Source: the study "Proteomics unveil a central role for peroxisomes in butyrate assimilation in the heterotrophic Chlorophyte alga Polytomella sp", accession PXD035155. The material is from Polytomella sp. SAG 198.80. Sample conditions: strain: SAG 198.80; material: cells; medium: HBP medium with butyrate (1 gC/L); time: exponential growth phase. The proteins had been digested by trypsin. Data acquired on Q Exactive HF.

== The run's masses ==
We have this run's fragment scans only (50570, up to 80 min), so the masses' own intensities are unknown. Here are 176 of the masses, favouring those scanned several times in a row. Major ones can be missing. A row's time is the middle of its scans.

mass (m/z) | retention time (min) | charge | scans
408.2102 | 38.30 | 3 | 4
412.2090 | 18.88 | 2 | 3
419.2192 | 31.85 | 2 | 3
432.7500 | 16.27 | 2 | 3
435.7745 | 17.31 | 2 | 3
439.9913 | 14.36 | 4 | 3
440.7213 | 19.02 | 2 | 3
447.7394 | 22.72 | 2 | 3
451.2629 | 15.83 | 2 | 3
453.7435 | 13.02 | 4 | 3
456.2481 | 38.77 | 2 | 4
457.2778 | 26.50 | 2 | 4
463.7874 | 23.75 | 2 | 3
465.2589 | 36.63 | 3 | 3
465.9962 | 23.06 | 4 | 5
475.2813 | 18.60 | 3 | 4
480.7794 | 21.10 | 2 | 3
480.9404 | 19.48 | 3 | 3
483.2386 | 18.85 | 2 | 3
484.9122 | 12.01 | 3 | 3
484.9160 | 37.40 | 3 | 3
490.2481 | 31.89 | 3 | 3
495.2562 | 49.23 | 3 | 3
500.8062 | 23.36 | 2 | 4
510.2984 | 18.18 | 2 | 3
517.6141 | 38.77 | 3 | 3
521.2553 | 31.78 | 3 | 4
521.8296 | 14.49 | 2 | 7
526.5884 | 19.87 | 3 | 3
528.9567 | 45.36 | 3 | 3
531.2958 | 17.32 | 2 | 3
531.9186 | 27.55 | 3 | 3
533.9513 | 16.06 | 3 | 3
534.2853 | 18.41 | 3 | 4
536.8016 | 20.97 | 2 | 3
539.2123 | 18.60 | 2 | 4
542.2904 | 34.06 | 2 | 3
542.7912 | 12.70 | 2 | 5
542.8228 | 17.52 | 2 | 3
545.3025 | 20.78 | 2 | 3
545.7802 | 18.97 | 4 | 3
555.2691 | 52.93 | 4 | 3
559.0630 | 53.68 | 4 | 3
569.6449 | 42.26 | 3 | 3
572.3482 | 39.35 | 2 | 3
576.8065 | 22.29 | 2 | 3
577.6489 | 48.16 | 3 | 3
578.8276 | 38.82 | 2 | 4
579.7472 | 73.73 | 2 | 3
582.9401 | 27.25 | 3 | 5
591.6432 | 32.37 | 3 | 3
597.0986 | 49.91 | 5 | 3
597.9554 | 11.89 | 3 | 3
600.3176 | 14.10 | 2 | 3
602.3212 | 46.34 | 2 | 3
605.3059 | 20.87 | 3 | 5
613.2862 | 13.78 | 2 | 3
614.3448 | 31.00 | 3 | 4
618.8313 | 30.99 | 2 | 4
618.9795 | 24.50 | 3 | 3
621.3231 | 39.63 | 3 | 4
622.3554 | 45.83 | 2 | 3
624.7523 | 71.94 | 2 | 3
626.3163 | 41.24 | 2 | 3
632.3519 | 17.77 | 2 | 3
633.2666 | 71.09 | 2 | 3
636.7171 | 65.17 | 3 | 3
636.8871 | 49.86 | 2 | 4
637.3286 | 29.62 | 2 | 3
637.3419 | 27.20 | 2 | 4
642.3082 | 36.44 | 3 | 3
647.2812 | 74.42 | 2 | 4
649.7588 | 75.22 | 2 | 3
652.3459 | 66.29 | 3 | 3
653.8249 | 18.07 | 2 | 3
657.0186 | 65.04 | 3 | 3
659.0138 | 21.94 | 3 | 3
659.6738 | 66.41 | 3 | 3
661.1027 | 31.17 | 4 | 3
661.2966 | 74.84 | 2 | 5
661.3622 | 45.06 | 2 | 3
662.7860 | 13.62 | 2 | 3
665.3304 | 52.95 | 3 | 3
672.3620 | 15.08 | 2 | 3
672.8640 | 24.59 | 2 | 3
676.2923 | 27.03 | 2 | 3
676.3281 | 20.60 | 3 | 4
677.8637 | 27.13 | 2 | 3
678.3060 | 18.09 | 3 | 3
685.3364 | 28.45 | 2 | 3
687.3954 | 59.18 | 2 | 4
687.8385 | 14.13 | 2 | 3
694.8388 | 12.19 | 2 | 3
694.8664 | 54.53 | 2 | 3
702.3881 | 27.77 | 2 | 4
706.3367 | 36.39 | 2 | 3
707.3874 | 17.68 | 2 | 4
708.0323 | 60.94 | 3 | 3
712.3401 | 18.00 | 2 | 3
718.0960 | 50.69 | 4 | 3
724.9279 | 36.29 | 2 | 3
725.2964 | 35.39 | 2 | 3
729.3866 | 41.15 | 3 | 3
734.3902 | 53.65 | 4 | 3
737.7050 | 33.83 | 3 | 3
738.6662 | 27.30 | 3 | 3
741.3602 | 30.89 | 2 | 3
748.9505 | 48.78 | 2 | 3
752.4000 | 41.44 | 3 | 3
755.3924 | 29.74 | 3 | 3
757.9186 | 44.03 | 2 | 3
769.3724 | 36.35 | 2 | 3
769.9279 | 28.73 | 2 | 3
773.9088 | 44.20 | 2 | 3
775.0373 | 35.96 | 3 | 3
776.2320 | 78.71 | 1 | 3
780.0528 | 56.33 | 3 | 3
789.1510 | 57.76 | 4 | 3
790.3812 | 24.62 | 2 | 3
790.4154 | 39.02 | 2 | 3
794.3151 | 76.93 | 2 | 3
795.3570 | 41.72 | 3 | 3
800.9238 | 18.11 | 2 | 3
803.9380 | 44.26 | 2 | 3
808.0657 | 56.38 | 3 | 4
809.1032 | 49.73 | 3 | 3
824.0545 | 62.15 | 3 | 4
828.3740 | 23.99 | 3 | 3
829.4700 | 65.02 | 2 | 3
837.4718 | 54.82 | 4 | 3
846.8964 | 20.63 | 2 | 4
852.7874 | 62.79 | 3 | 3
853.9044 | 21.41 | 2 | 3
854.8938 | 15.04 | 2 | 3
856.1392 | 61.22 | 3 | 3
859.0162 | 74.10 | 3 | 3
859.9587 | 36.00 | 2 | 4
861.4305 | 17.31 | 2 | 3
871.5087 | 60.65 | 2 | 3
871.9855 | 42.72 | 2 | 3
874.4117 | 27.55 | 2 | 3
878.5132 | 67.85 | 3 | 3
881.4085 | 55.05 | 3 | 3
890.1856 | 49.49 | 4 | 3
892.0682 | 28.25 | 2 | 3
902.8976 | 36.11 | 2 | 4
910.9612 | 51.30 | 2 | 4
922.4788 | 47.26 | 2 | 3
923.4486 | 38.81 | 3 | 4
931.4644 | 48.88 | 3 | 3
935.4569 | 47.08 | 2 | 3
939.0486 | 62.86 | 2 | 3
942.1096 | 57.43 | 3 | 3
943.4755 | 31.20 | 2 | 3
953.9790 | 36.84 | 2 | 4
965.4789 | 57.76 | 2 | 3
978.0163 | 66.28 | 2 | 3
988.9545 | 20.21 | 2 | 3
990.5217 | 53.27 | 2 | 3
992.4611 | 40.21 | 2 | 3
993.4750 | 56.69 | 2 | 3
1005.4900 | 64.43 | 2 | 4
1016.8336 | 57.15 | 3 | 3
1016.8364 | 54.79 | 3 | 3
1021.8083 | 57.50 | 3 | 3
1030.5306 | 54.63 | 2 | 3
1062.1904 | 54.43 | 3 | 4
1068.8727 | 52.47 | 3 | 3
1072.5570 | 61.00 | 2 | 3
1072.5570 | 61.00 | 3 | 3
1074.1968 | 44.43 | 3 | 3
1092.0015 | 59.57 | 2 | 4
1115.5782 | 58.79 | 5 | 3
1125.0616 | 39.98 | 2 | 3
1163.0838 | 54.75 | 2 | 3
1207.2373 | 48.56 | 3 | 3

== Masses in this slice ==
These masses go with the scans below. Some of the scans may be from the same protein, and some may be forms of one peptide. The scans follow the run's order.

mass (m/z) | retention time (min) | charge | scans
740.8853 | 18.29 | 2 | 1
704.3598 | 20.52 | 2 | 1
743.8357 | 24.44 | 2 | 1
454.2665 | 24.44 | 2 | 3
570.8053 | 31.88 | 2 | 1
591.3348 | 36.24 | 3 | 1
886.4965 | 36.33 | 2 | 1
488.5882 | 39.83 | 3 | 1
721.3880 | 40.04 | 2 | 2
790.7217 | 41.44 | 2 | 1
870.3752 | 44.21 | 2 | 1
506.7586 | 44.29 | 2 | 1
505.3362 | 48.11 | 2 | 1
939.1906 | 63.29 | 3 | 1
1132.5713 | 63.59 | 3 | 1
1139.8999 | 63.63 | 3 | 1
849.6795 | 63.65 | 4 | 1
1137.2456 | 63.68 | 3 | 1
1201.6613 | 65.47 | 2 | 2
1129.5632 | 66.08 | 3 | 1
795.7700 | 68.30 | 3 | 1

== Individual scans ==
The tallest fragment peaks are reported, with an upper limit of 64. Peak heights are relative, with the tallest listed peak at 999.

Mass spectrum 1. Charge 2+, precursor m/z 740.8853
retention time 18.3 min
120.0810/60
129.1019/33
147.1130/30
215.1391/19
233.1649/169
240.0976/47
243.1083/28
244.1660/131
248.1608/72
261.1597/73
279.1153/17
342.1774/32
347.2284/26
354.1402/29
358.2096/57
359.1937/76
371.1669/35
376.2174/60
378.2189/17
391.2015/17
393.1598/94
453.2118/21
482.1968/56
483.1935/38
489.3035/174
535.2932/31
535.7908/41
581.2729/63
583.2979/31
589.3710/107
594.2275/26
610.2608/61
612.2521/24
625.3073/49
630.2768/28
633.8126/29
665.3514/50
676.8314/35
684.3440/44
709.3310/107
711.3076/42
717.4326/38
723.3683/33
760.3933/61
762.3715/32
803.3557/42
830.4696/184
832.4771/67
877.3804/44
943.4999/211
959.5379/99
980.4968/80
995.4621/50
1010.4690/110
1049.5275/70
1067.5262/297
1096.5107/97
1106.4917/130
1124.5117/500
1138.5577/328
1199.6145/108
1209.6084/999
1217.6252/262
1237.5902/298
Best candidate: LTQASSIDTANLPK and a sodium ion in place of a proton (+21.982 Da), position not fixed by the fragments
Probability correct: 90%
Peak annotations:
147.1130: y(1)
244.1660: y(2)
980.4968: y(9)
1067.5262: y(10)
1138.5577: y(11)
633.8126: y(12)²⁺
684.3440: y(13)²⁺
215.1391: b(2)
1010.4690: b(10)
1124.5117: b(11)
1237.5902: b(12)
129.1019: y(1)-H2O
762.3715: y(7)-H2O
1049.5275: y(10)-H2O
625.3073: y(12)-NH3²⁺
1106.4917: b(11)-H2O
1096.5107: a(11)
1209.6084: a(12)

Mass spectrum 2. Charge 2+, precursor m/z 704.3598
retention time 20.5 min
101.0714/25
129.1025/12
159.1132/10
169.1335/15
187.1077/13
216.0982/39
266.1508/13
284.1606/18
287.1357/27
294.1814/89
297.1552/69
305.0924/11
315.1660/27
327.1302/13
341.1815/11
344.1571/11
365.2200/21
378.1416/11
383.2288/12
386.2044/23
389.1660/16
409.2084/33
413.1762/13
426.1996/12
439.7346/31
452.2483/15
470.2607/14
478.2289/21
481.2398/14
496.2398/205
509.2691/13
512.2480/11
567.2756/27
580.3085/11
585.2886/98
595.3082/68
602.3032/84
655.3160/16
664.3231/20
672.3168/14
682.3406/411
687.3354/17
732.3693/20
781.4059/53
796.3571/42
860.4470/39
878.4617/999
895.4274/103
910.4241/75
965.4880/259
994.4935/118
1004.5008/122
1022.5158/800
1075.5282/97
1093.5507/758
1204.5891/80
Best candidate: VSQAGSPVSVSDFK
Probability correct: 99%
Peak annotations:
294.1814: y(2)
409.2084: y(3)
496.2398: y(4)
595.3082: y(5)
682.3406: y(6)
781.4059: y(7)
878.4617: y(8)
439.7346: y(8)²⁺
965.4880: y(9)
1022.5158: y(10)
1093.5507: y(11)
187.1077: b(2)
315.1660: b(3)
386.2044: b(4)
129.1025: y(1)-H2O
478.2289: y(4)-H2O
860.4470: y(8)-H2O
1004.5008: y(10)-H2O
1204.5891: y(12)-NH3
602.3032: y(12)-H2O²⁺
297.1552: b(3)-H2O
426.1996: b(5)-NH3
512.2480: b(6)-H2O
159.1132: a(2)
216.0982: SQ internal
266.1508: SPV-H2O internal
284.1606: SPV internal
287.1357: SQA internal
341.1815: GSPV internal
344.1571: SQAG internal
383.2288: PVSV internal
389.1660: SVSD internal
470.2607: PVSVS internal
585.2886: PVSVSD internal
101.0714: Q immonium

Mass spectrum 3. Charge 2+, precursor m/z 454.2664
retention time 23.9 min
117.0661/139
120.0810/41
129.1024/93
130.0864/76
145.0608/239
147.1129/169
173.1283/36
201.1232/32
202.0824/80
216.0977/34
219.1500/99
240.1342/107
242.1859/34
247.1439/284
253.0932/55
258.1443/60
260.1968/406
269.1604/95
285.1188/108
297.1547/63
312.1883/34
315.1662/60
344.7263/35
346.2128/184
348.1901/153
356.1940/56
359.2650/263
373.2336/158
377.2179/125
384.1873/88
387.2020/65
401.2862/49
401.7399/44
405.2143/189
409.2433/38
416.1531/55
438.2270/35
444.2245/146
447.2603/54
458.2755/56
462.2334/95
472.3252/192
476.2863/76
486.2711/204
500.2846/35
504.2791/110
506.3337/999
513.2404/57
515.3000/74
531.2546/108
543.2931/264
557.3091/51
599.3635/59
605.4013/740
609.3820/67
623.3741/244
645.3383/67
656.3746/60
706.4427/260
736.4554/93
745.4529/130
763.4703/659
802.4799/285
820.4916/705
Best candidate: SGGTVFVLK
Probability correct: 99%
Peak annotations:
147.1129: y(1)
260.1968: y(2)
359.2650: y(3)
506.3337: y(4)
605.4013: y(5)
706.4427: y(6)
763.4703: y(7)
820.4916: y(8)
145.0608: b(2)
202.0824: b(3)
129.1024: y(1)-H2O
130.0864: y(1)-NH3
242.1859: y(2)-H2O
344.7263: y(6)-H2O²⁺
745.4529: y(7)-H2O
373.2336: y(7)-H2O²⁺
802.4799: y(8)-H2O
401.7399: y(8)-H2O²⁺
285.1188: b(4)-H2O
384.1873: b(5)-H2O
531.2546: b(6)-H2O
117.0661: a(2)
173.1283: TV-CO internal
201.1232: TV internal
216.0977: GGT internal
219.1500: VF-CO internal
240.1342: GTV-H2O internal
247.1439: VF internal
258.1443: GTV internal
315.1662: GGTV internal
346.2128: VFV internal
348.1901: TVF internal
405.2143: GTVF internal
447.2603: TVFV internal
120.0810: F immonium

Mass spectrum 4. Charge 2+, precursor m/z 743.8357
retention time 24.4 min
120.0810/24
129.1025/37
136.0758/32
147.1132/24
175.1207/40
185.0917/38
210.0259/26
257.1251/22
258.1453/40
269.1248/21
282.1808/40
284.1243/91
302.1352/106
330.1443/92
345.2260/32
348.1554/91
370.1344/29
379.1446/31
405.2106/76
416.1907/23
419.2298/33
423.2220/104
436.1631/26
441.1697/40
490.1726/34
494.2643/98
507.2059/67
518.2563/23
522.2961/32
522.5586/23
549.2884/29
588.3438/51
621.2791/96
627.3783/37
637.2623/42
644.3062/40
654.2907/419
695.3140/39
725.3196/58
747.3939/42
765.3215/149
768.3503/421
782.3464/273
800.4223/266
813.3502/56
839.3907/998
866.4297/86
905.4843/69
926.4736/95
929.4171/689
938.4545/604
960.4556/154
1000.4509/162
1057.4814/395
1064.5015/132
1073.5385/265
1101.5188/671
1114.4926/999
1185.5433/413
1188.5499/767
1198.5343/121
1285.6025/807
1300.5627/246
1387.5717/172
Best candidate: VSDAGGAFQC[Carbamidomethyl]AFEK
Probability correct: 99%
Peak annotations:
147.1132: y(1)
423.2220: y(3)
494.2643: y(4)
654.2907: y(5)
782.3464: y(6)
929.4171: y(7)
1000.4509: y(8)
1057.4814: y(9)
1114.4926: y(10)
1185.5433: y(11)
1300.5627: y(12)
1387.5717: y(13)
302.1352: b(3)
129.1025: y(1)-H2O
258.1453: y(2)-H2O
405.2106: y(3)-H2O
637.2623: y(5)-NH3
765.3215: y(6)-NH3
284.1243: b(3)-H2O
257.1251: AGGA internal
330.1443: AFE-H2O internal
348.1554: AFE internal
379.1446: C[Carbamidomethyl]AF internal
436.1631: FQC[Carbamidomethyl] internal
120.0810: F immonium

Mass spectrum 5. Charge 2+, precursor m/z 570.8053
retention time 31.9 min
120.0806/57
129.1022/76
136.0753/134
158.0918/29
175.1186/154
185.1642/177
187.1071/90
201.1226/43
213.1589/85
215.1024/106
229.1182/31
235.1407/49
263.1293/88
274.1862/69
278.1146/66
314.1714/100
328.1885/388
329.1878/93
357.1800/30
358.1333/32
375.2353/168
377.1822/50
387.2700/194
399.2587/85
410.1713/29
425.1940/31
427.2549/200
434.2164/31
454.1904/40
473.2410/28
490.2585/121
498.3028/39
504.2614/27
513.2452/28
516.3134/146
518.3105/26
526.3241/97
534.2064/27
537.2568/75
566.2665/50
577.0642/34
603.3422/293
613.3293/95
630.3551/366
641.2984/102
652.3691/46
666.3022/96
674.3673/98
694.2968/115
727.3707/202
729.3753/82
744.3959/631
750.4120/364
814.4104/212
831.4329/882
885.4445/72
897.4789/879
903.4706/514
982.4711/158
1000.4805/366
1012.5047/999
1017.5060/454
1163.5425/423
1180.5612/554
Best candidate: KDFFIDLSR
Probability correct: 99%
Peak annotations:
175.1186: y(1)
375.2353: y(3)
490.2585: y(4)
603.3422: y(5)
750.4120: y(6)
897.4789: y(7)
1012.5047: y(8)
158.0918: y(1)-NH3
410.1713: DFF internal
120.0806: F immonium

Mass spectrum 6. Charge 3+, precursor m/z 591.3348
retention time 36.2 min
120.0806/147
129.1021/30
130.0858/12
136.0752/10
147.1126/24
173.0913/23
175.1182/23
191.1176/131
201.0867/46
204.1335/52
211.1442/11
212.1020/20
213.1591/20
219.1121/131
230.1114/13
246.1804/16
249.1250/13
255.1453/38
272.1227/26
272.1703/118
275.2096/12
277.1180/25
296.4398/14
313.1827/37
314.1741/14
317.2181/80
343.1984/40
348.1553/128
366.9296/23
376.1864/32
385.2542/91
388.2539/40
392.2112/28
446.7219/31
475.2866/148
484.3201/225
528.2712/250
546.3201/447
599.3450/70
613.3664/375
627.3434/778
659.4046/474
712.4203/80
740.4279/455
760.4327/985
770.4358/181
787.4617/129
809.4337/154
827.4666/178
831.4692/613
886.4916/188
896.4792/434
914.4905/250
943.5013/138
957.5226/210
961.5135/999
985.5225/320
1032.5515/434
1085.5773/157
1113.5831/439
Best candidate: ERLEVLSSAQLASALGK
Probability correct: 99%
Peak annotations:
147.1126: y(1)
204.1335: y(2)
317.2181: y(3)
388.2539: y(4)
475.2866: y(5)
546.3201: y(6)
659.4046: y(7)
787.4617: y(8)
1032.5515: y(11)
528.2712: b(4)
627.3434: b(5)
314.1741: b(5)²⁺
740.4279: b(6)
827.4666: b(7)
914.4905: b(8)
985.5225: b(9)
1113.5831: b(10)
129.1021: y(1)-H2O
130.0858: y(1)-NH3
770.4358: y(8)-NH3
191.1176: b(3)-H2O²⁺
896.4792: b(8)-H2O
599.3450: a(5)
886.4916: precursor²⁺
212.1020: ASA-H2O internal
213.1591: VL internal
230.1114: ASA internal
343.1984: LASA internal

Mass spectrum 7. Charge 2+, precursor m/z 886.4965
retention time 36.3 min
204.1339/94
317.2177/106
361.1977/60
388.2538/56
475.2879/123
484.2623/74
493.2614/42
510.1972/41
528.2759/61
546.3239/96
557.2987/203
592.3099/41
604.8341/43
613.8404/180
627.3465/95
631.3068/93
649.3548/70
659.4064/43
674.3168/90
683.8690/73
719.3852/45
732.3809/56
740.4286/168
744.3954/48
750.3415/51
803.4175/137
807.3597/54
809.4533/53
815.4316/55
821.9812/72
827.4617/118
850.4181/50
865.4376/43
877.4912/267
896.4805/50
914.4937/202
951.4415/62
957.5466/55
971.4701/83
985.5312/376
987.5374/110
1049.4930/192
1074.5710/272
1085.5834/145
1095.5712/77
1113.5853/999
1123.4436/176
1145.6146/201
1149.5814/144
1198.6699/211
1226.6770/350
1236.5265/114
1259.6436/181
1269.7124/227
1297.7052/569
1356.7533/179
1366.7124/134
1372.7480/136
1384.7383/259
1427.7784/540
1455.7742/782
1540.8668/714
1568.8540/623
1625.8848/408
Same neutral mass as scan 6, in a different charge state and at about the same time. The peaks in common include that scan's b(9), b(10), y(2), y(3), y(4), y(5), y(6) and y(7).
Best candidate: ERLEVLSSAQLASALGK
Probability correct: 98%
Peak annotations:
204.1339: y(2)
317.2177: y(3)
388.2538: y(4)
475.2879: y(5)
546.3239: y(6)
659.4064: y(7)
821.9812: y(16)²⁺
528.2759: b(4)
627.3465: b(5)
740.4286: b(6)
827.4617: b(7)
914.4937: b(8)
985.5312: b(9)
493.2614: b(9)²⁺
1113.5853: b(10)
557.2987: b(10)²⁺
1226.6770: b(11)
613.8404: b(11)²⁺
1297.7052: b(12)
649.3548: b(12)²⁺
1384.7383: b(13)
1455.7742: b(14)
1568.8540: b(15)
1625.8848: b(16)
809.4533: b(7)-H2O
896.4805: b(8)-H2O
484.2623: b(9)-H2O²⁺
1095.5712: b(10)-H2O
604.8341: b(11)-H2O²⁺
1366.7124: b(13)-H2O
683.8690: b(13)-H2O²⁺
719.3852: b(14)-H2O²⁺
1198.6699: a(11)
1269.7124: a(12)
1356.7533: a(13)
1427.7784: a(14)
1540.8668: a(15)
877.4912: precursor-H2O²⁺

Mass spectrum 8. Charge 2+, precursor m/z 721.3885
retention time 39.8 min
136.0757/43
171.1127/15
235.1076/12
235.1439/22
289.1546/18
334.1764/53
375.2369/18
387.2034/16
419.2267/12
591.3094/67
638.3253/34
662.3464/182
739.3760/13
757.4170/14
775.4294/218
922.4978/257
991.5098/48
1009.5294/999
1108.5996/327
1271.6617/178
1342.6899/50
Best candidate: VAYVSFLASETVR
Probability correct: 99%
Peak annotations:
375.2369: y(3)
591.3094: y(5)
662.3464: y(6)
775.4294: y(7)
922.4978: y(8)
1009.5294: y(9)
1108.5996: y(10)
1271.6617: y(11)
1342.6899: y(12)
171.1127: b(2)
334.1764: b(3)
757.4170: y(7)-H2O
235.1076: AY internal
419.2267: SFLA internal
136.0757: Y immonium

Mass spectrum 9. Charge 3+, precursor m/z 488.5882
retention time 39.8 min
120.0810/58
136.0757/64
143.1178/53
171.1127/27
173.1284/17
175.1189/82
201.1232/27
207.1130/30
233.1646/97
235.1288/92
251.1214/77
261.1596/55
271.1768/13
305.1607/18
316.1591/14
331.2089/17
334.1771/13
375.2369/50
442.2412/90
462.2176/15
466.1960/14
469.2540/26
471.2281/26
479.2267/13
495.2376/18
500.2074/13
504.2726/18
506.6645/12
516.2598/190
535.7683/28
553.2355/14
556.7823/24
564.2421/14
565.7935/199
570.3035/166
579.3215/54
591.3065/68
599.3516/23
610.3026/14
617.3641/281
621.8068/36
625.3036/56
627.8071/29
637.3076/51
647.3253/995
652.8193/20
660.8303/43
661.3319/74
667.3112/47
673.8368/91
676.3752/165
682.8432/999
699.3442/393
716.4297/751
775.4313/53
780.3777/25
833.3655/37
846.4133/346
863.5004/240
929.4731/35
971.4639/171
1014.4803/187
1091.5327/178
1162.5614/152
Best candidate: no confident match

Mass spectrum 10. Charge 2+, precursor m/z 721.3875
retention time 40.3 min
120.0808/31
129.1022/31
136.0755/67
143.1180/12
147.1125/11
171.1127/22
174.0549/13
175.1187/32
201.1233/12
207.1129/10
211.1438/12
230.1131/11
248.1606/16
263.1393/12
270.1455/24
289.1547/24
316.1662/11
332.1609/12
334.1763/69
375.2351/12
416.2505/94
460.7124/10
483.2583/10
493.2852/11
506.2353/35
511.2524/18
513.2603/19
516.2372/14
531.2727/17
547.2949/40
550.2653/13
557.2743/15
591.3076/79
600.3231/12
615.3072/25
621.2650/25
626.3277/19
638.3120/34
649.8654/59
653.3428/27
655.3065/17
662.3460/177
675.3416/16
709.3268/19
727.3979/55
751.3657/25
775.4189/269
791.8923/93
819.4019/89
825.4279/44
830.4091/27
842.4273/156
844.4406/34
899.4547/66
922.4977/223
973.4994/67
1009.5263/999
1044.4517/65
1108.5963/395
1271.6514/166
The same precursor as scan 8. Recurring here: that scan's b(3), y(3), y(5), y(6), y(8), y(9), y(10) and y(11).
Best candidate: VAYVSFLASETVR
Probability correct: 99%
Peak annotations:
175.1187: y(1)
375.2351: y(3)
591.3076: y(5)
662.3460: y(6)
922.4977: y(8)
1009.5263: y(9)
1108.5963: y(10)
1271.6514: y(11)
171.1127: b(2)
334.1763: b(3)
316.1662: b(3)-H2O
143.1180: a(2)
201.1233: TV internal
263.1393: YV internal
120.0808: F immonium
136.0755: Y immonium

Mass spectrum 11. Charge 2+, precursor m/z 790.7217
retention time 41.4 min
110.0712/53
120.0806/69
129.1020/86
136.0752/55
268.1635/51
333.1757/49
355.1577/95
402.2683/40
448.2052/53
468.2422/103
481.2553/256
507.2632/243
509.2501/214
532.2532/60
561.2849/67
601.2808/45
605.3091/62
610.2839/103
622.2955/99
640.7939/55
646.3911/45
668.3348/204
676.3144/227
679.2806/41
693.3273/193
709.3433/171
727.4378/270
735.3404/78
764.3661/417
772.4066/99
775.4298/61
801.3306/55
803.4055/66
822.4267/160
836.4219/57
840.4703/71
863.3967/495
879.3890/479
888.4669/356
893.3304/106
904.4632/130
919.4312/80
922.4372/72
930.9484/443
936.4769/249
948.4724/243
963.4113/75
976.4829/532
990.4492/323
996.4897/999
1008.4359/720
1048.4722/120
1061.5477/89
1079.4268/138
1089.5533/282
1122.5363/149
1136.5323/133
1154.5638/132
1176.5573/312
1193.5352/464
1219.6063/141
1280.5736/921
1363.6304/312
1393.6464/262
Best candidate: none found

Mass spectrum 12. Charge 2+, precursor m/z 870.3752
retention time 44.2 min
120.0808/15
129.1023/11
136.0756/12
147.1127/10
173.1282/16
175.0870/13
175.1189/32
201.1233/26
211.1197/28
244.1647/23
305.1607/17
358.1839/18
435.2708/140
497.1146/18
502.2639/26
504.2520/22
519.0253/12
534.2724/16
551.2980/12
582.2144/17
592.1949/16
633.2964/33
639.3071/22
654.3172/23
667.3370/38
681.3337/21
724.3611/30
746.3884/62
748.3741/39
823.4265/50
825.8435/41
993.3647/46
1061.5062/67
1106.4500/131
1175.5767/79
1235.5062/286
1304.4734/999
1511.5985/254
Best candidate: not identified

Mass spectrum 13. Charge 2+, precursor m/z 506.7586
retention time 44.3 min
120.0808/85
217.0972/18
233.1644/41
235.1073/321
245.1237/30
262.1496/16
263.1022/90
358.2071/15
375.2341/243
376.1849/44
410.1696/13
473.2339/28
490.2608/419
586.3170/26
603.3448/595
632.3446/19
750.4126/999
Relative to scan 5, this peptide measures about 128.09 Da lighter. Recurring here: that scan's y(3), y(4), y(5) and y(6).
Best candidate: DFFIDLSR
Probability correct: 99%
Peak annotations:
262.1496: y(2)
375.2341: y(3)
490.2608: y(4)
603.3448: y(5)
750.4126: y(6)
263.1022: b(2)
410.1696: b(3)
245.1237: y(2)-NH3
358.2071: y(3)-NH3
473.2339: y(4)-NH3
586.3170: y(5)-NH3
235.1073: a(2)
376.1849: FID internal
120.0808: F immonium

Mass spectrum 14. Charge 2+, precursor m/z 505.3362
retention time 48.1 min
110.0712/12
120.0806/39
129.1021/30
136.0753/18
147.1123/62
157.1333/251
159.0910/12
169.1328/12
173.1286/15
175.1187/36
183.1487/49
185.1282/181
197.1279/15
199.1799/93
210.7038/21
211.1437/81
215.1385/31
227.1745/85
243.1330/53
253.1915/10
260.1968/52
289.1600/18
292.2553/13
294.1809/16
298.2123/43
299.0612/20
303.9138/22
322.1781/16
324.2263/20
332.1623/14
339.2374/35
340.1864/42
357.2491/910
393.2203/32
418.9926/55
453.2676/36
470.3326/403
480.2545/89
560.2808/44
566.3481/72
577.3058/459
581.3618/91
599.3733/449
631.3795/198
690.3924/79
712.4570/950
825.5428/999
Best candidate: ALLLELPLK
Probability correct: 99%
Peak annotations:
147.1123: y(1)
260.1968: y(2)
357.2491: y(3)
470.3326: y(4)
599.3733: y(5)
712.4570: y(6)
825.5428: y(7)
185.1282: b(2)
298.2123: b(3)
129.1021: y(1)-H2O
339.2374: y(3)-H2O
581.3618: y(5)-H2O
157.1333: a(2)
183.1487: LP-CO internal
199.1799: LL-CO internal
211.1437: LP internal
215.1385: LE-CO internal
227.1745: LL internal
243.1330: LE internal
322.1781: ELP-H2O internal
324.2263: LPL internal
340.1864: ELP internal
453.2676: LELP internal

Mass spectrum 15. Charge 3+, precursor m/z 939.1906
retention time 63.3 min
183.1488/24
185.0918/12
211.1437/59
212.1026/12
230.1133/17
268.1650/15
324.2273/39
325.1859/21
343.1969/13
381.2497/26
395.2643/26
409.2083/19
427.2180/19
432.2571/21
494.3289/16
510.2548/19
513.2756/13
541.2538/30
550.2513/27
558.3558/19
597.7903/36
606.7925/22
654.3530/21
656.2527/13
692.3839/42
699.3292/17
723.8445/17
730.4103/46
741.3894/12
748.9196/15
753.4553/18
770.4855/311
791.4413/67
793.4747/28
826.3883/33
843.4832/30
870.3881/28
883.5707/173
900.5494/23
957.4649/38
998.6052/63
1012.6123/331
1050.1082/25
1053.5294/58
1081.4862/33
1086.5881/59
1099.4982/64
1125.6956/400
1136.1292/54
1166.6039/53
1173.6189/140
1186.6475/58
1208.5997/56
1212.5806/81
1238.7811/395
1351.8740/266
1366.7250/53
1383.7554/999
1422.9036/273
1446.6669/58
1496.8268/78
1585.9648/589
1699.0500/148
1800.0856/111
Best candidate: QTLTTGDGNQTIYALLLELPLKGSLR
Probability correct: 99%
Peak annotations:
432.2571: y(4)
770.4855: y(7)
883.5707: y(8)
1012.6123: y(9)
1125.6956: y(10)
1238.7811: y(11)
1351.8740: y(12)
1422.9036: y(13)
1585.9648: y(14)
1699.0500: y(15)
1800.0856: y(16)
900.5494: y(16)²⁺
1050.1082: y(19)²⁺
1136.1292: y(21)²⁺
1186.6475: y(22)²⁺
230.1133: b(2)
343.1969: b(3)
753.4553: y(7)-NH3
212.1026: b(2)-H2O
325.1859: b(3)-H2O
427.2180: b(4)-NH3
699.3292: b(7)-H2O
870.3881: b(9)-H2O
1099.4982: b(11)-H2O
1212.5806: b(12)-H2O
1446.6669: b(14)-H2O
183.1488: LP-CO internal
211.1437: LP internal
324.2273: LPL internal

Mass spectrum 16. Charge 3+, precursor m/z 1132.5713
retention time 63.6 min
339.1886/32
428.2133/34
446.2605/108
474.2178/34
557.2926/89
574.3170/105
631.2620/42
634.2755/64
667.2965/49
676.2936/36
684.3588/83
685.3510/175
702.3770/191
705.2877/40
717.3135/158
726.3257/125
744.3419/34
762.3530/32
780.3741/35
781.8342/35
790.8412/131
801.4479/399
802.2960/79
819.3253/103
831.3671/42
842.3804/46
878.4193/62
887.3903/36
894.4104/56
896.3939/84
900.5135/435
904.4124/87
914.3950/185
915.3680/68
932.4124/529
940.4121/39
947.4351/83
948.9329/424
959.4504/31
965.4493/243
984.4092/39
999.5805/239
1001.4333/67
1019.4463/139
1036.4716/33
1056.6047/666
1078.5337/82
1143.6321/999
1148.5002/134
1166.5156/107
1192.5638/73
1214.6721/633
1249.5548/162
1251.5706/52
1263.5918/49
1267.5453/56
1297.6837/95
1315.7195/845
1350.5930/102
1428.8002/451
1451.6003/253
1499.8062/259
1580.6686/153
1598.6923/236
Best candidate: TSGLDC[Carbamidomethyl]ANISFTTTEINAALTASGVVVQQGLEK
Probability correct: 99%
Peak annotations:
446.2605: y(4)
574.3170: y(5)
702.3770: y(6)
801.4479: y(7)
900.5135: y(8)
999.5805: y(9)
1056.6047: y(10)
1143.6321: y(11)
1214.6721: y(12)
1315.7195: y(13)
1428.8002: y(14)
474.2178: b(5)
705.2877: b(7)
819.3253: b(8)
932.4124: b(9)
1019.4463: b(10)
1166.5156: b(11)
1267.5453: b(12)
1598.6923: b(15)
557.2926: y(5)-NH3
684.3588: y(6)-H2O
685.3510: y(6)-NH3
802.2960: b(8)-NH3
914.3950: b(9)-H2O
1001.4333: b(10)-H2O
1148.5002: b(11)-H2O
1249.5548: b(12)-H2O
1350.5930: b(13)-H2O
904.4124: a(9)
428.2133: EINA internal

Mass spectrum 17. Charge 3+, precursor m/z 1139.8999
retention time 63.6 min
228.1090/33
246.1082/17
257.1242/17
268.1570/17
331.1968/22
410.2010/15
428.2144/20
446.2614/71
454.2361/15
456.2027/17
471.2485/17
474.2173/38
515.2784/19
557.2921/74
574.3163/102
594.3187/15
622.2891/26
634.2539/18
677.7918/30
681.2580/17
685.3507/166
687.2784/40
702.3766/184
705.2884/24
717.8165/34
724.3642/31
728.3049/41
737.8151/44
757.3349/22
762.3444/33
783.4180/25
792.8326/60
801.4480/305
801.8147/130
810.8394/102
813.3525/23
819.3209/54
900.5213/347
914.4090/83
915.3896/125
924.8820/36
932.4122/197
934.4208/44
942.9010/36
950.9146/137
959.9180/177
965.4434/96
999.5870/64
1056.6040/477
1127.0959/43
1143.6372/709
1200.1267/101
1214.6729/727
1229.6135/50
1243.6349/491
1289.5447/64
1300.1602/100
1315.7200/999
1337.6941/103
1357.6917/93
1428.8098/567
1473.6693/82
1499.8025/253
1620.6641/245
Against scan 16, the neutral mass is about 21.99 Da heavier. The peaks in common include scan 16's y(7), y(8), y(9), y(10), y(11), y(12), y(13) and y(14). Moved by the same mass: scan 16's b(15) to 1620.6641.
Best candidate: TSGLDC[Carbamidomethyl]ANISFTTTEINAALTASGVVVQQGLEK plus a sodium ion in place of a proton (+21.982 Da), site not determined
Probability correct: 90%
Peak annotations:
446.2614: y(4)
574.3163: y(5)
702.3766: y(6)
801.4480: y(7)
900.5213: y(8)
999.5870: y(9)
1056.6040: y(10)
1143.6372: y(11)
1214.6729: y(12)
1315.7200: y(13)
1428.8098: y(14)
1200.1267: y(23)²⁺
1243.6349: y(24)²⁺
1300.1602: y(25)²⁺
246.1082: b(3)
474.2173: b(5)
634.2539: b(6)
705.2884: b(7)
819.3209: b(8)
932.4122: b(9)
1620.6641: b(15)
557.2921: y(5)-NH3
685.3507: y(6)-NH3
456.2027: b(5)-H2O
687.2784: b(7)-H2O
914.4090: b(9)-H2O
915.3896: b(9)-NH3
257.1242: QQ internal
428.2144: QGLE internal

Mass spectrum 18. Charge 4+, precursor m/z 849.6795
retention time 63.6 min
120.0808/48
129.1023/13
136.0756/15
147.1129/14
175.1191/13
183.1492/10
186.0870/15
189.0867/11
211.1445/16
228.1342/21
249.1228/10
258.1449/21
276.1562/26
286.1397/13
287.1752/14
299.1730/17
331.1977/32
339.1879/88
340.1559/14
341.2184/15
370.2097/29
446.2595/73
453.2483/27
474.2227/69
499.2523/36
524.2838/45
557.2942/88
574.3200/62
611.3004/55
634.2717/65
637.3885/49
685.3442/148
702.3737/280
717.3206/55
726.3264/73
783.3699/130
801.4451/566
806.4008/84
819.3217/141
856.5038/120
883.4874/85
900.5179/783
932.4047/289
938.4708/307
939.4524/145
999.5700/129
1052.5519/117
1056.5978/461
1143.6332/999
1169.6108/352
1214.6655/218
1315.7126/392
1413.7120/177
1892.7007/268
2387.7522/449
Same neutral mass as scan 16, at another charge and at about the same time. Recurring here: scan 16's y(6), y(7), y(8), y(9), y(10), y(11), y(12) and y(13).
Best candidate: TSGLDC[Carbamidomethyl]ANISFTTTEINAALTASGVVVQQGLEK
Probability correct: 99%
Peak annotations:
147.1129: y(1)
276.1562: y(2)
446.2595: y(4)
574.3200: y(5)
702.3737: y(6)
801.4451: y(7)
900.5179: y(8)
999.5700: y(9)
1056.5978: y(10)
1143.6332: y(11)
1214.6655: y(12)
1315.7126: y(13)
189.0867: b(2)
474.2227: b(5)
819.3217: b(8)
932.4047: b(9)
129.1023: y(1)-H2O
258.1449: y(2)-H2O
557.2942: y(5)-NH3
685.3442: y(6)-NH3
883.4874: y(8)-NH3
186.0870: AN internal
228.1342: NI internal
249.1228: FT internal
286.1397: GLD internal
299.1730: ANI internal
370.2097: INAA internal
120.0808: F immonium

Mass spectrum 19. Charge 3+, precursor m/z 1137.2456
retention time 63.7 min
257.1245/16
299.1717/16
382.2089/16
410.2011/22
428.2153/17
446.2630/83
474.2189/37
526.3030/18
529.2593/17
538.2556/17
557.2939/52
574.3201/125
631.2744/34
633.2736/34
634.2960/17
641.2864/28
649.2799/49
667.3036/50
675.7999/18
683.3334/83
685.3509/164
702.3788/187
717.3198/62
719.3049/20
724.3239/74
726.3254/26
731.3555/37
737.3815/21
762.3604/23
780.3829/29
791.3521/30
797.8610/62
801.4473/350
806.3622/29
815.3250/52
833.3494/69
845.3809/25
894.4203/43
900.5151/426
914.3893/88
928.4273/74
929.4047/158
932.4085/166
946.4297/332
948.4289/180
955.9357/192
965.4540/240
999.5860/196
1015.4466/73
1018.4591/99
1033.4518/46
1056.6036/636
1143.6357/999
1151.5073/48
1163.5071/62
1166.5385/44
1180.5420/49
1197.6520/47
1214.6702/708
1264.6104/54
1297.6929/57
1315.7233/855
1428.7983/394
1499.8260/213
Compared with scan 16, the neutral mass is about 14.02 Da heavier. Shared peaks include scan 16's y(7), y(8), y(9), y(10), y(11), y(12), y(13) and y(14). Moved by the same mass: that scan's b(7) to 719.3049, b(8) to 833.3494, b(9) to 946.4297, b(10) to 1033.4518, b(11) to 1180.5420.
Best candidate: TSGLDC[Propionamide]ANISFTTTEINAALTASGVVVQQGLEK
Probability correct: 70%
Peak annotations:
446.2630: y(4)
574.3201: y(5)
702.3788: y(6)
801.4473: y(7)
900.5151: y(8)
999.5860: y(9)
1056.6036: y(10)
1143.6357: y(11)
1214.6702: y(12)
1315.7233: y(13)
1428.7983: y(14)
1499.8260: y(15)
474.2189: b(5)
719.3049: b(7)
833.3494: b(8)
946.4297: b(9)
1033.4518: b(10)
1180.5420: b(11)
557.2939: y(5)-NH3
685.3509: y(6)-NH3
1197.6520: y(12)-NH3
928.4273: b(9)-H2O
929.4047: b(9)-NH3
1015.4466: b(10)-H2O
1163.5071: b(11)-NH3
257.1245: QQ internal
299.1717: ANI internal
428.2153: EINA internal

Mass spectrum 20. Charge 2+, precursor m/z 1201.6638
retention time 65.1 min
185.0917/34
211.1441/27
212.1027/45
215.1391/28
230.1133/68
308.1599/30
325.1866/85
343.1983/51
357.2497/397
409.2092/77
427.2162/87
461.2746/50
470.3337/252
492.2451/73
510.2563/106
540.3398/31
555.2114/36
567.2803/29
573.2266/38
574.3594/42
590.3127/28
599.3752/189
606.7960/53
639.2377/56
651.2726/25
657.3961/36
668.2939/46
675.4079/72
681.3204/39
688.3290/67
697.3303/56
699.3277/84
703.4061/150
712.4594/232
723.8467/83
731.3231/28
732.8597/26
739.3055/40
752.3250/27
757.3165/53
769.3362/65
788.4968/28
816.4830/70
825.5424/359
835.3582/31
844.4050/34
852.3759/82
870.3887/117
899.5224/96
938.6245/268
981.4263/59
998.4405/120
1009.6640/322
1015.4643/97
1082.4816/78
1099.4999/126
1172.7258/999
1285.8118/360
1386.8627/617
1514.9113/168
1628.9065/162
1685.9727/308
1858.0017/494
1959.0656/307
Relative to scan 15, this peptide measures about 413.24 Da lighter. Recurring here: that scan's b(2) and b(3). Moved by the same mass: scan 15's y(7) to 357.2497 (y(3) here), y(8) to 470.3337 (y(4) here), y(9) to 599.3752 (y(5) here), y(10) to 712.4594 (y(6) here), y(11) to 825.5424 (y(7) here).
Best candidate: QTLTTGDGNQTIYALLLELPLK
Probability correct: 99%
Peak annotations:
357.2497: y(3)
470.3337: y(4)
599.3752: y(5)
712.4594: y(6)
825.5424: y(7)
938.6245: y(8)
1009.6640: y(9)
1172.7258: y(10)
1285.8118: y(11)
1386.8627: y(12)
1514.9113: y(13)
1685.9727: y(15)
1959.0656: y(18)
230.1133: b(2)
343.1983: b(3)
212.1027: b(2)-H2O
325.1866: b(3)-H2O
427.2162: b(4)-NH3
699.3277: b(7)-H2O
870.3887: b(9)-H2O
998.4405: b(10)-H2O
1099.4999: b(11)-H2O
211.1441: LP internal
215.1391: TL internal
461.2746: IYAL internal

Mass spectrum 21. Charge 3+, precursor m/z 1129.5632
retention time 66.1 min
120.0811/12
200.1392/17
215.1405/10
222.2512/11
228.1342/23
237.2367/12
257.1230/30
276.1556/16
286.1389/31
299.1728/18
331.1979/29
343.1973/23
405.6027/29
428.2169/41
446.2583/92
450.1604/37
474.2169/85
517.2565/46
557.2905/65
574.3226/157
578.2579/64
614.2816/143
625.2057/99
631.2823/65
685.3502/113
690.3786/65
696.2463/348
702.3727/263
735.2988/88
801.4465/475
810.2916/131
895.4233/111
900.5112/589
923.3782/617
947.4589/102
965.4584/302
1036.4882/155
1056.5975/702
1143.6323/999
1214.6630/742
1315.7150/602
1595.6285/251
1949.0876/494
Best candidate: TSGLDC[Trioxidation]ANISFTTTEINAALTASGVVVQQGLEK
Probability correct: 40%
Peak annotations:
276.1556: y(2)
446.2583: y(4)
574.3226: y(5)
702.3727: y(6)
801.4465: y(7)
900.5112: y(8)
1056.5975: y(10)
1143.6323: y(11)
1214.6630: y(12)
1315.7150: y(13)
474.2169: b(5)
625.2057: b(6)
696.2463: b(7)
810.2916: b(8)
923.3782: b(9)
557.2905: y(5)-NH3
685.3502: y(6)-NH3
200.1392: NI-CO internal
228.1342: NI internal
257.1230: QQ internal
286.1389: GLD internal
343.1973: SGVV internal
450.1604: C[Trioxidation]ANI internal
120.0811: F immonium

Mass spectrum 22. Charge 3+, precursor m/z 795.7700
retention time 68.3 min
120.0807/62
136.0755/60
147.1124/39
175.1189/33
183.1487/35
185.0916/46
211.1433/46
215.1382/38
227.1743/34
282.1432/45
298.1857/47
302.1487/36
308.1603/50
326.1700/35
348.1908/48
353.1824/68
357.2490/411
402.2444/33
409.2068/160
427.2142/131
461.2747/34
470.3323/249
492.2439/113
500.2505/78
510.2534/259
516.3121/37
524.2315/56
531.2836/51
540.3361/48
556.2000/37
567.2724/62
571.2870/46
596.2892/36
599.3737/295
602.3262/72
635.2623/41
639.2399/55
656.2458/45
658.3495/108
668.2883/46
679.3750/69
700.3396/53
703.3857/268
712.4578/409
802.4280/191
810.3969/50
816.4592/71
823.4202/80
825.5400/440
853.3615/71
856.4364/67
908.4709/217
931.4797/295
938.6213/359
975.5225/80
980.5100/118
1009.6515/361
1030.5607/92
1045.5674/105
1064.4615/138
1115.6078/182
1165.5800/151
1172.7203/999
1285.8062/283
Relative to scan 20, this peptide measures about 17.02 Da lighter. Shared peaks include that scan's y(4), y(5), y(6), y(7), y(8), y(9), y(10) and y(11). Moved by the same mass: that scan's b(3) to 326.1700.
Best candidate: [Gln->pyro-Glu]-QTLTTGDGNQTIYALLLELPLK
Probability correct: 99%
Peak annotations:
147.1124: y(1)
357.2490: y(3)
470.3323: y(4)
599.3737: y(5)
712.4578: y(6)
825.5400: y(7)
938.6213: y(8)
1009.6515: y(9)
1172.7203: y(10)
1285.8062: y(11)
1030.5607: y(19)²⁺
326.1700: b(3)
427.2142: b(4)
308.1603: b(3)-H2O
409.2068: b(4)-H2O
510.2534: b(5)-H2O
567.2724: b(6)-H2O
853.3615: b(9)-H2O
185.0916: a(2)
183.1487: LP-CO internal
211.1433: LP internal
215.1382: TL internal
227.1743: LL internal
348.1908: IYA internal
461.2747: IYAL internal
136.0755: Y immonium

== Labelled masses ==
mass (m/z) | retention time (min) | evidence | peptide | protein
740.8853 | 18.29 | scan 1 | LTQASSIDTANLPK with a sodium ion in place of a proton (+21.982 Da); the site is not settled | Alpha-glucan water dikinase-like N-terminal Ig-like domain-containing protein (A0A7S0V7M8)
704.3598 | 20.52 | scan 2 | VSQAGSPVSVSDFK | Alpha-glucan water dikinase-like N-terminal Ig-like domain-containing protein (A0A7S0V7M8)
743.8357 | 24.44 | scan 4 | VSDAGGAFQC[Carbamidomethyl]AFEK | Alpha-glucan water dikinase-like N-terminal Ig-like domain-containing protein (A0A7S0V7M8)
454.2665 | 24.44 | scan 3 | SGGTVFVLK | Alpha-glucan water dikinase-like N-terminal Ig-like domain-containing protein (A0A7S0V7M8)
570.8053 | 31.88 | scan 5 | KDFFIDLSR | Alpha-glucan water dikinase-like N-terminal Ig-like domain-containing protein (A0A7S0V7M8)
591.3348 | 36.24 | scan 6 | ERLEVLSSAQLASALGK | Alpha-glucan water dikinase-like N-terminal Ig-like domain-containing protein (A0A7S0V7M8)
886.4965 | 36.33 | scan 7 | ERLEVLSSAQLASALGK | Alpha-glucan water dikinase-like N-terminal Ig-like domain-containing protein (A0A7S0V7M8)
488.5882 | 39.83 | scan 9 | unlabelled | -
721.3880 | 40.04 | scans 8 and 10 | VAYVSFLASETVR | Alpha-glucan water dikinase-like N-terminal Ig-like domain-containing protein (A0A7S0V7M8)
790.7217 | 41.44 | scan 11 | unlabelled | -
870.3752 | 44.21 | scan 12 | unlabelled | -
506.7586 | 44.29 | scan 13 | DFFIDLSR | Alpha-glucan water dikinase-like N-terminal Ig-like domain-containing protein (A0A7S0V7M8)
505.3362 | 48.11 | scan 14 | ALLLELPLK | Alpha-glucan water dikinase-like N-terminal Ig-like domain-containing protein (A0A7S0V7M8)
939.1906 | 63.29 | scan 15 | QTLTTGDGNQTIYALLLELPLKGSLR | Alpha-glucan water dikinase-like N-terminal Ig-like domain-containing protein (A0A7S0V7M8)
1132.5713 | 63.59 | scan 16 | TSGLDC[Carbamidomethyl]ANISFTTTEINAALTASGVVVQQGLEK | Alpha-glucan water dikinase-like N-terminal Ig-like domain-containing protein (A0A7S0V7M8)
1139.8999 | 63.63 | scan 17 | TSGLDC[Carbamidomethyl]ANISFTTTEINAALTASGVVVQQGLEK, carrying a sodium ion in place of a proton (+21.982 Da) at an undetermined site | Alpha-glucan water dikinase-like N-terminal Ig-like domain-containing protein (A0A7S0V7M8)
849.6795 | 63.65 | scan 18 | TSGLDC[Carbamidomethyl]ANISFTTTEINAALTASGVVVQQGLEK | Alpha-glucan water dikinase-like N-terminal Ig-like domain-containing protein (A0A7S0V7M8)
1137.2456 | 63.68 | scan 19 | TSGLDC[Propionamide]ANISFTTTEINAALTASGVVVQQGLEK (uncertain) | Alpha-glucan water dikinase-like N-terminal Ig-like domain-containing protein (A0A7S0V7M8), if the peptide is right
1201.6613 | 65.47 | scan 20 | QTLTTGDGNQTIYALLLELPLK | Alpha-glucan water dikinase-like N-terminal Ig-like domain-containing protein (A0A7S0V7M8)
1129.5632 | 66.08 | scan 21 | TSGLDC[Trioxidation]ANISFTTTEINAALTASGVVVQQGLEK (only a guess) | Alpha-glucan water dikinase-like N-terminal Ig-like domain-containing protein (A0A7S0V7M8), if the peptide is right
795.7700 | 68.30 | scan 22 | [Gln->pyro-Glu]-QTLTTGDGNQTIYALLLELPLK | Alpha-glucan water dikinase-like N-terminal Ig-like domain-containing protein (A0A7S0V7M8)

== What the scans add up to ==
- Scans 1, 2, 3, 4, 5, 6, 7, 8, 10, 13, 14, 15, 16, 17, 18, 20 and 22: 12 peptides of Alpha-glucan water dikinase-like N-terminal Ig-like domain-containing protein (PPAR00522_LOCUS14156, A0A7S0V7M8, Polytomella parva). These scans cover residues 86-113, 117-179, 217-265 and 282-290 of its 296 residues. Scans 19 and 21 may belong here too.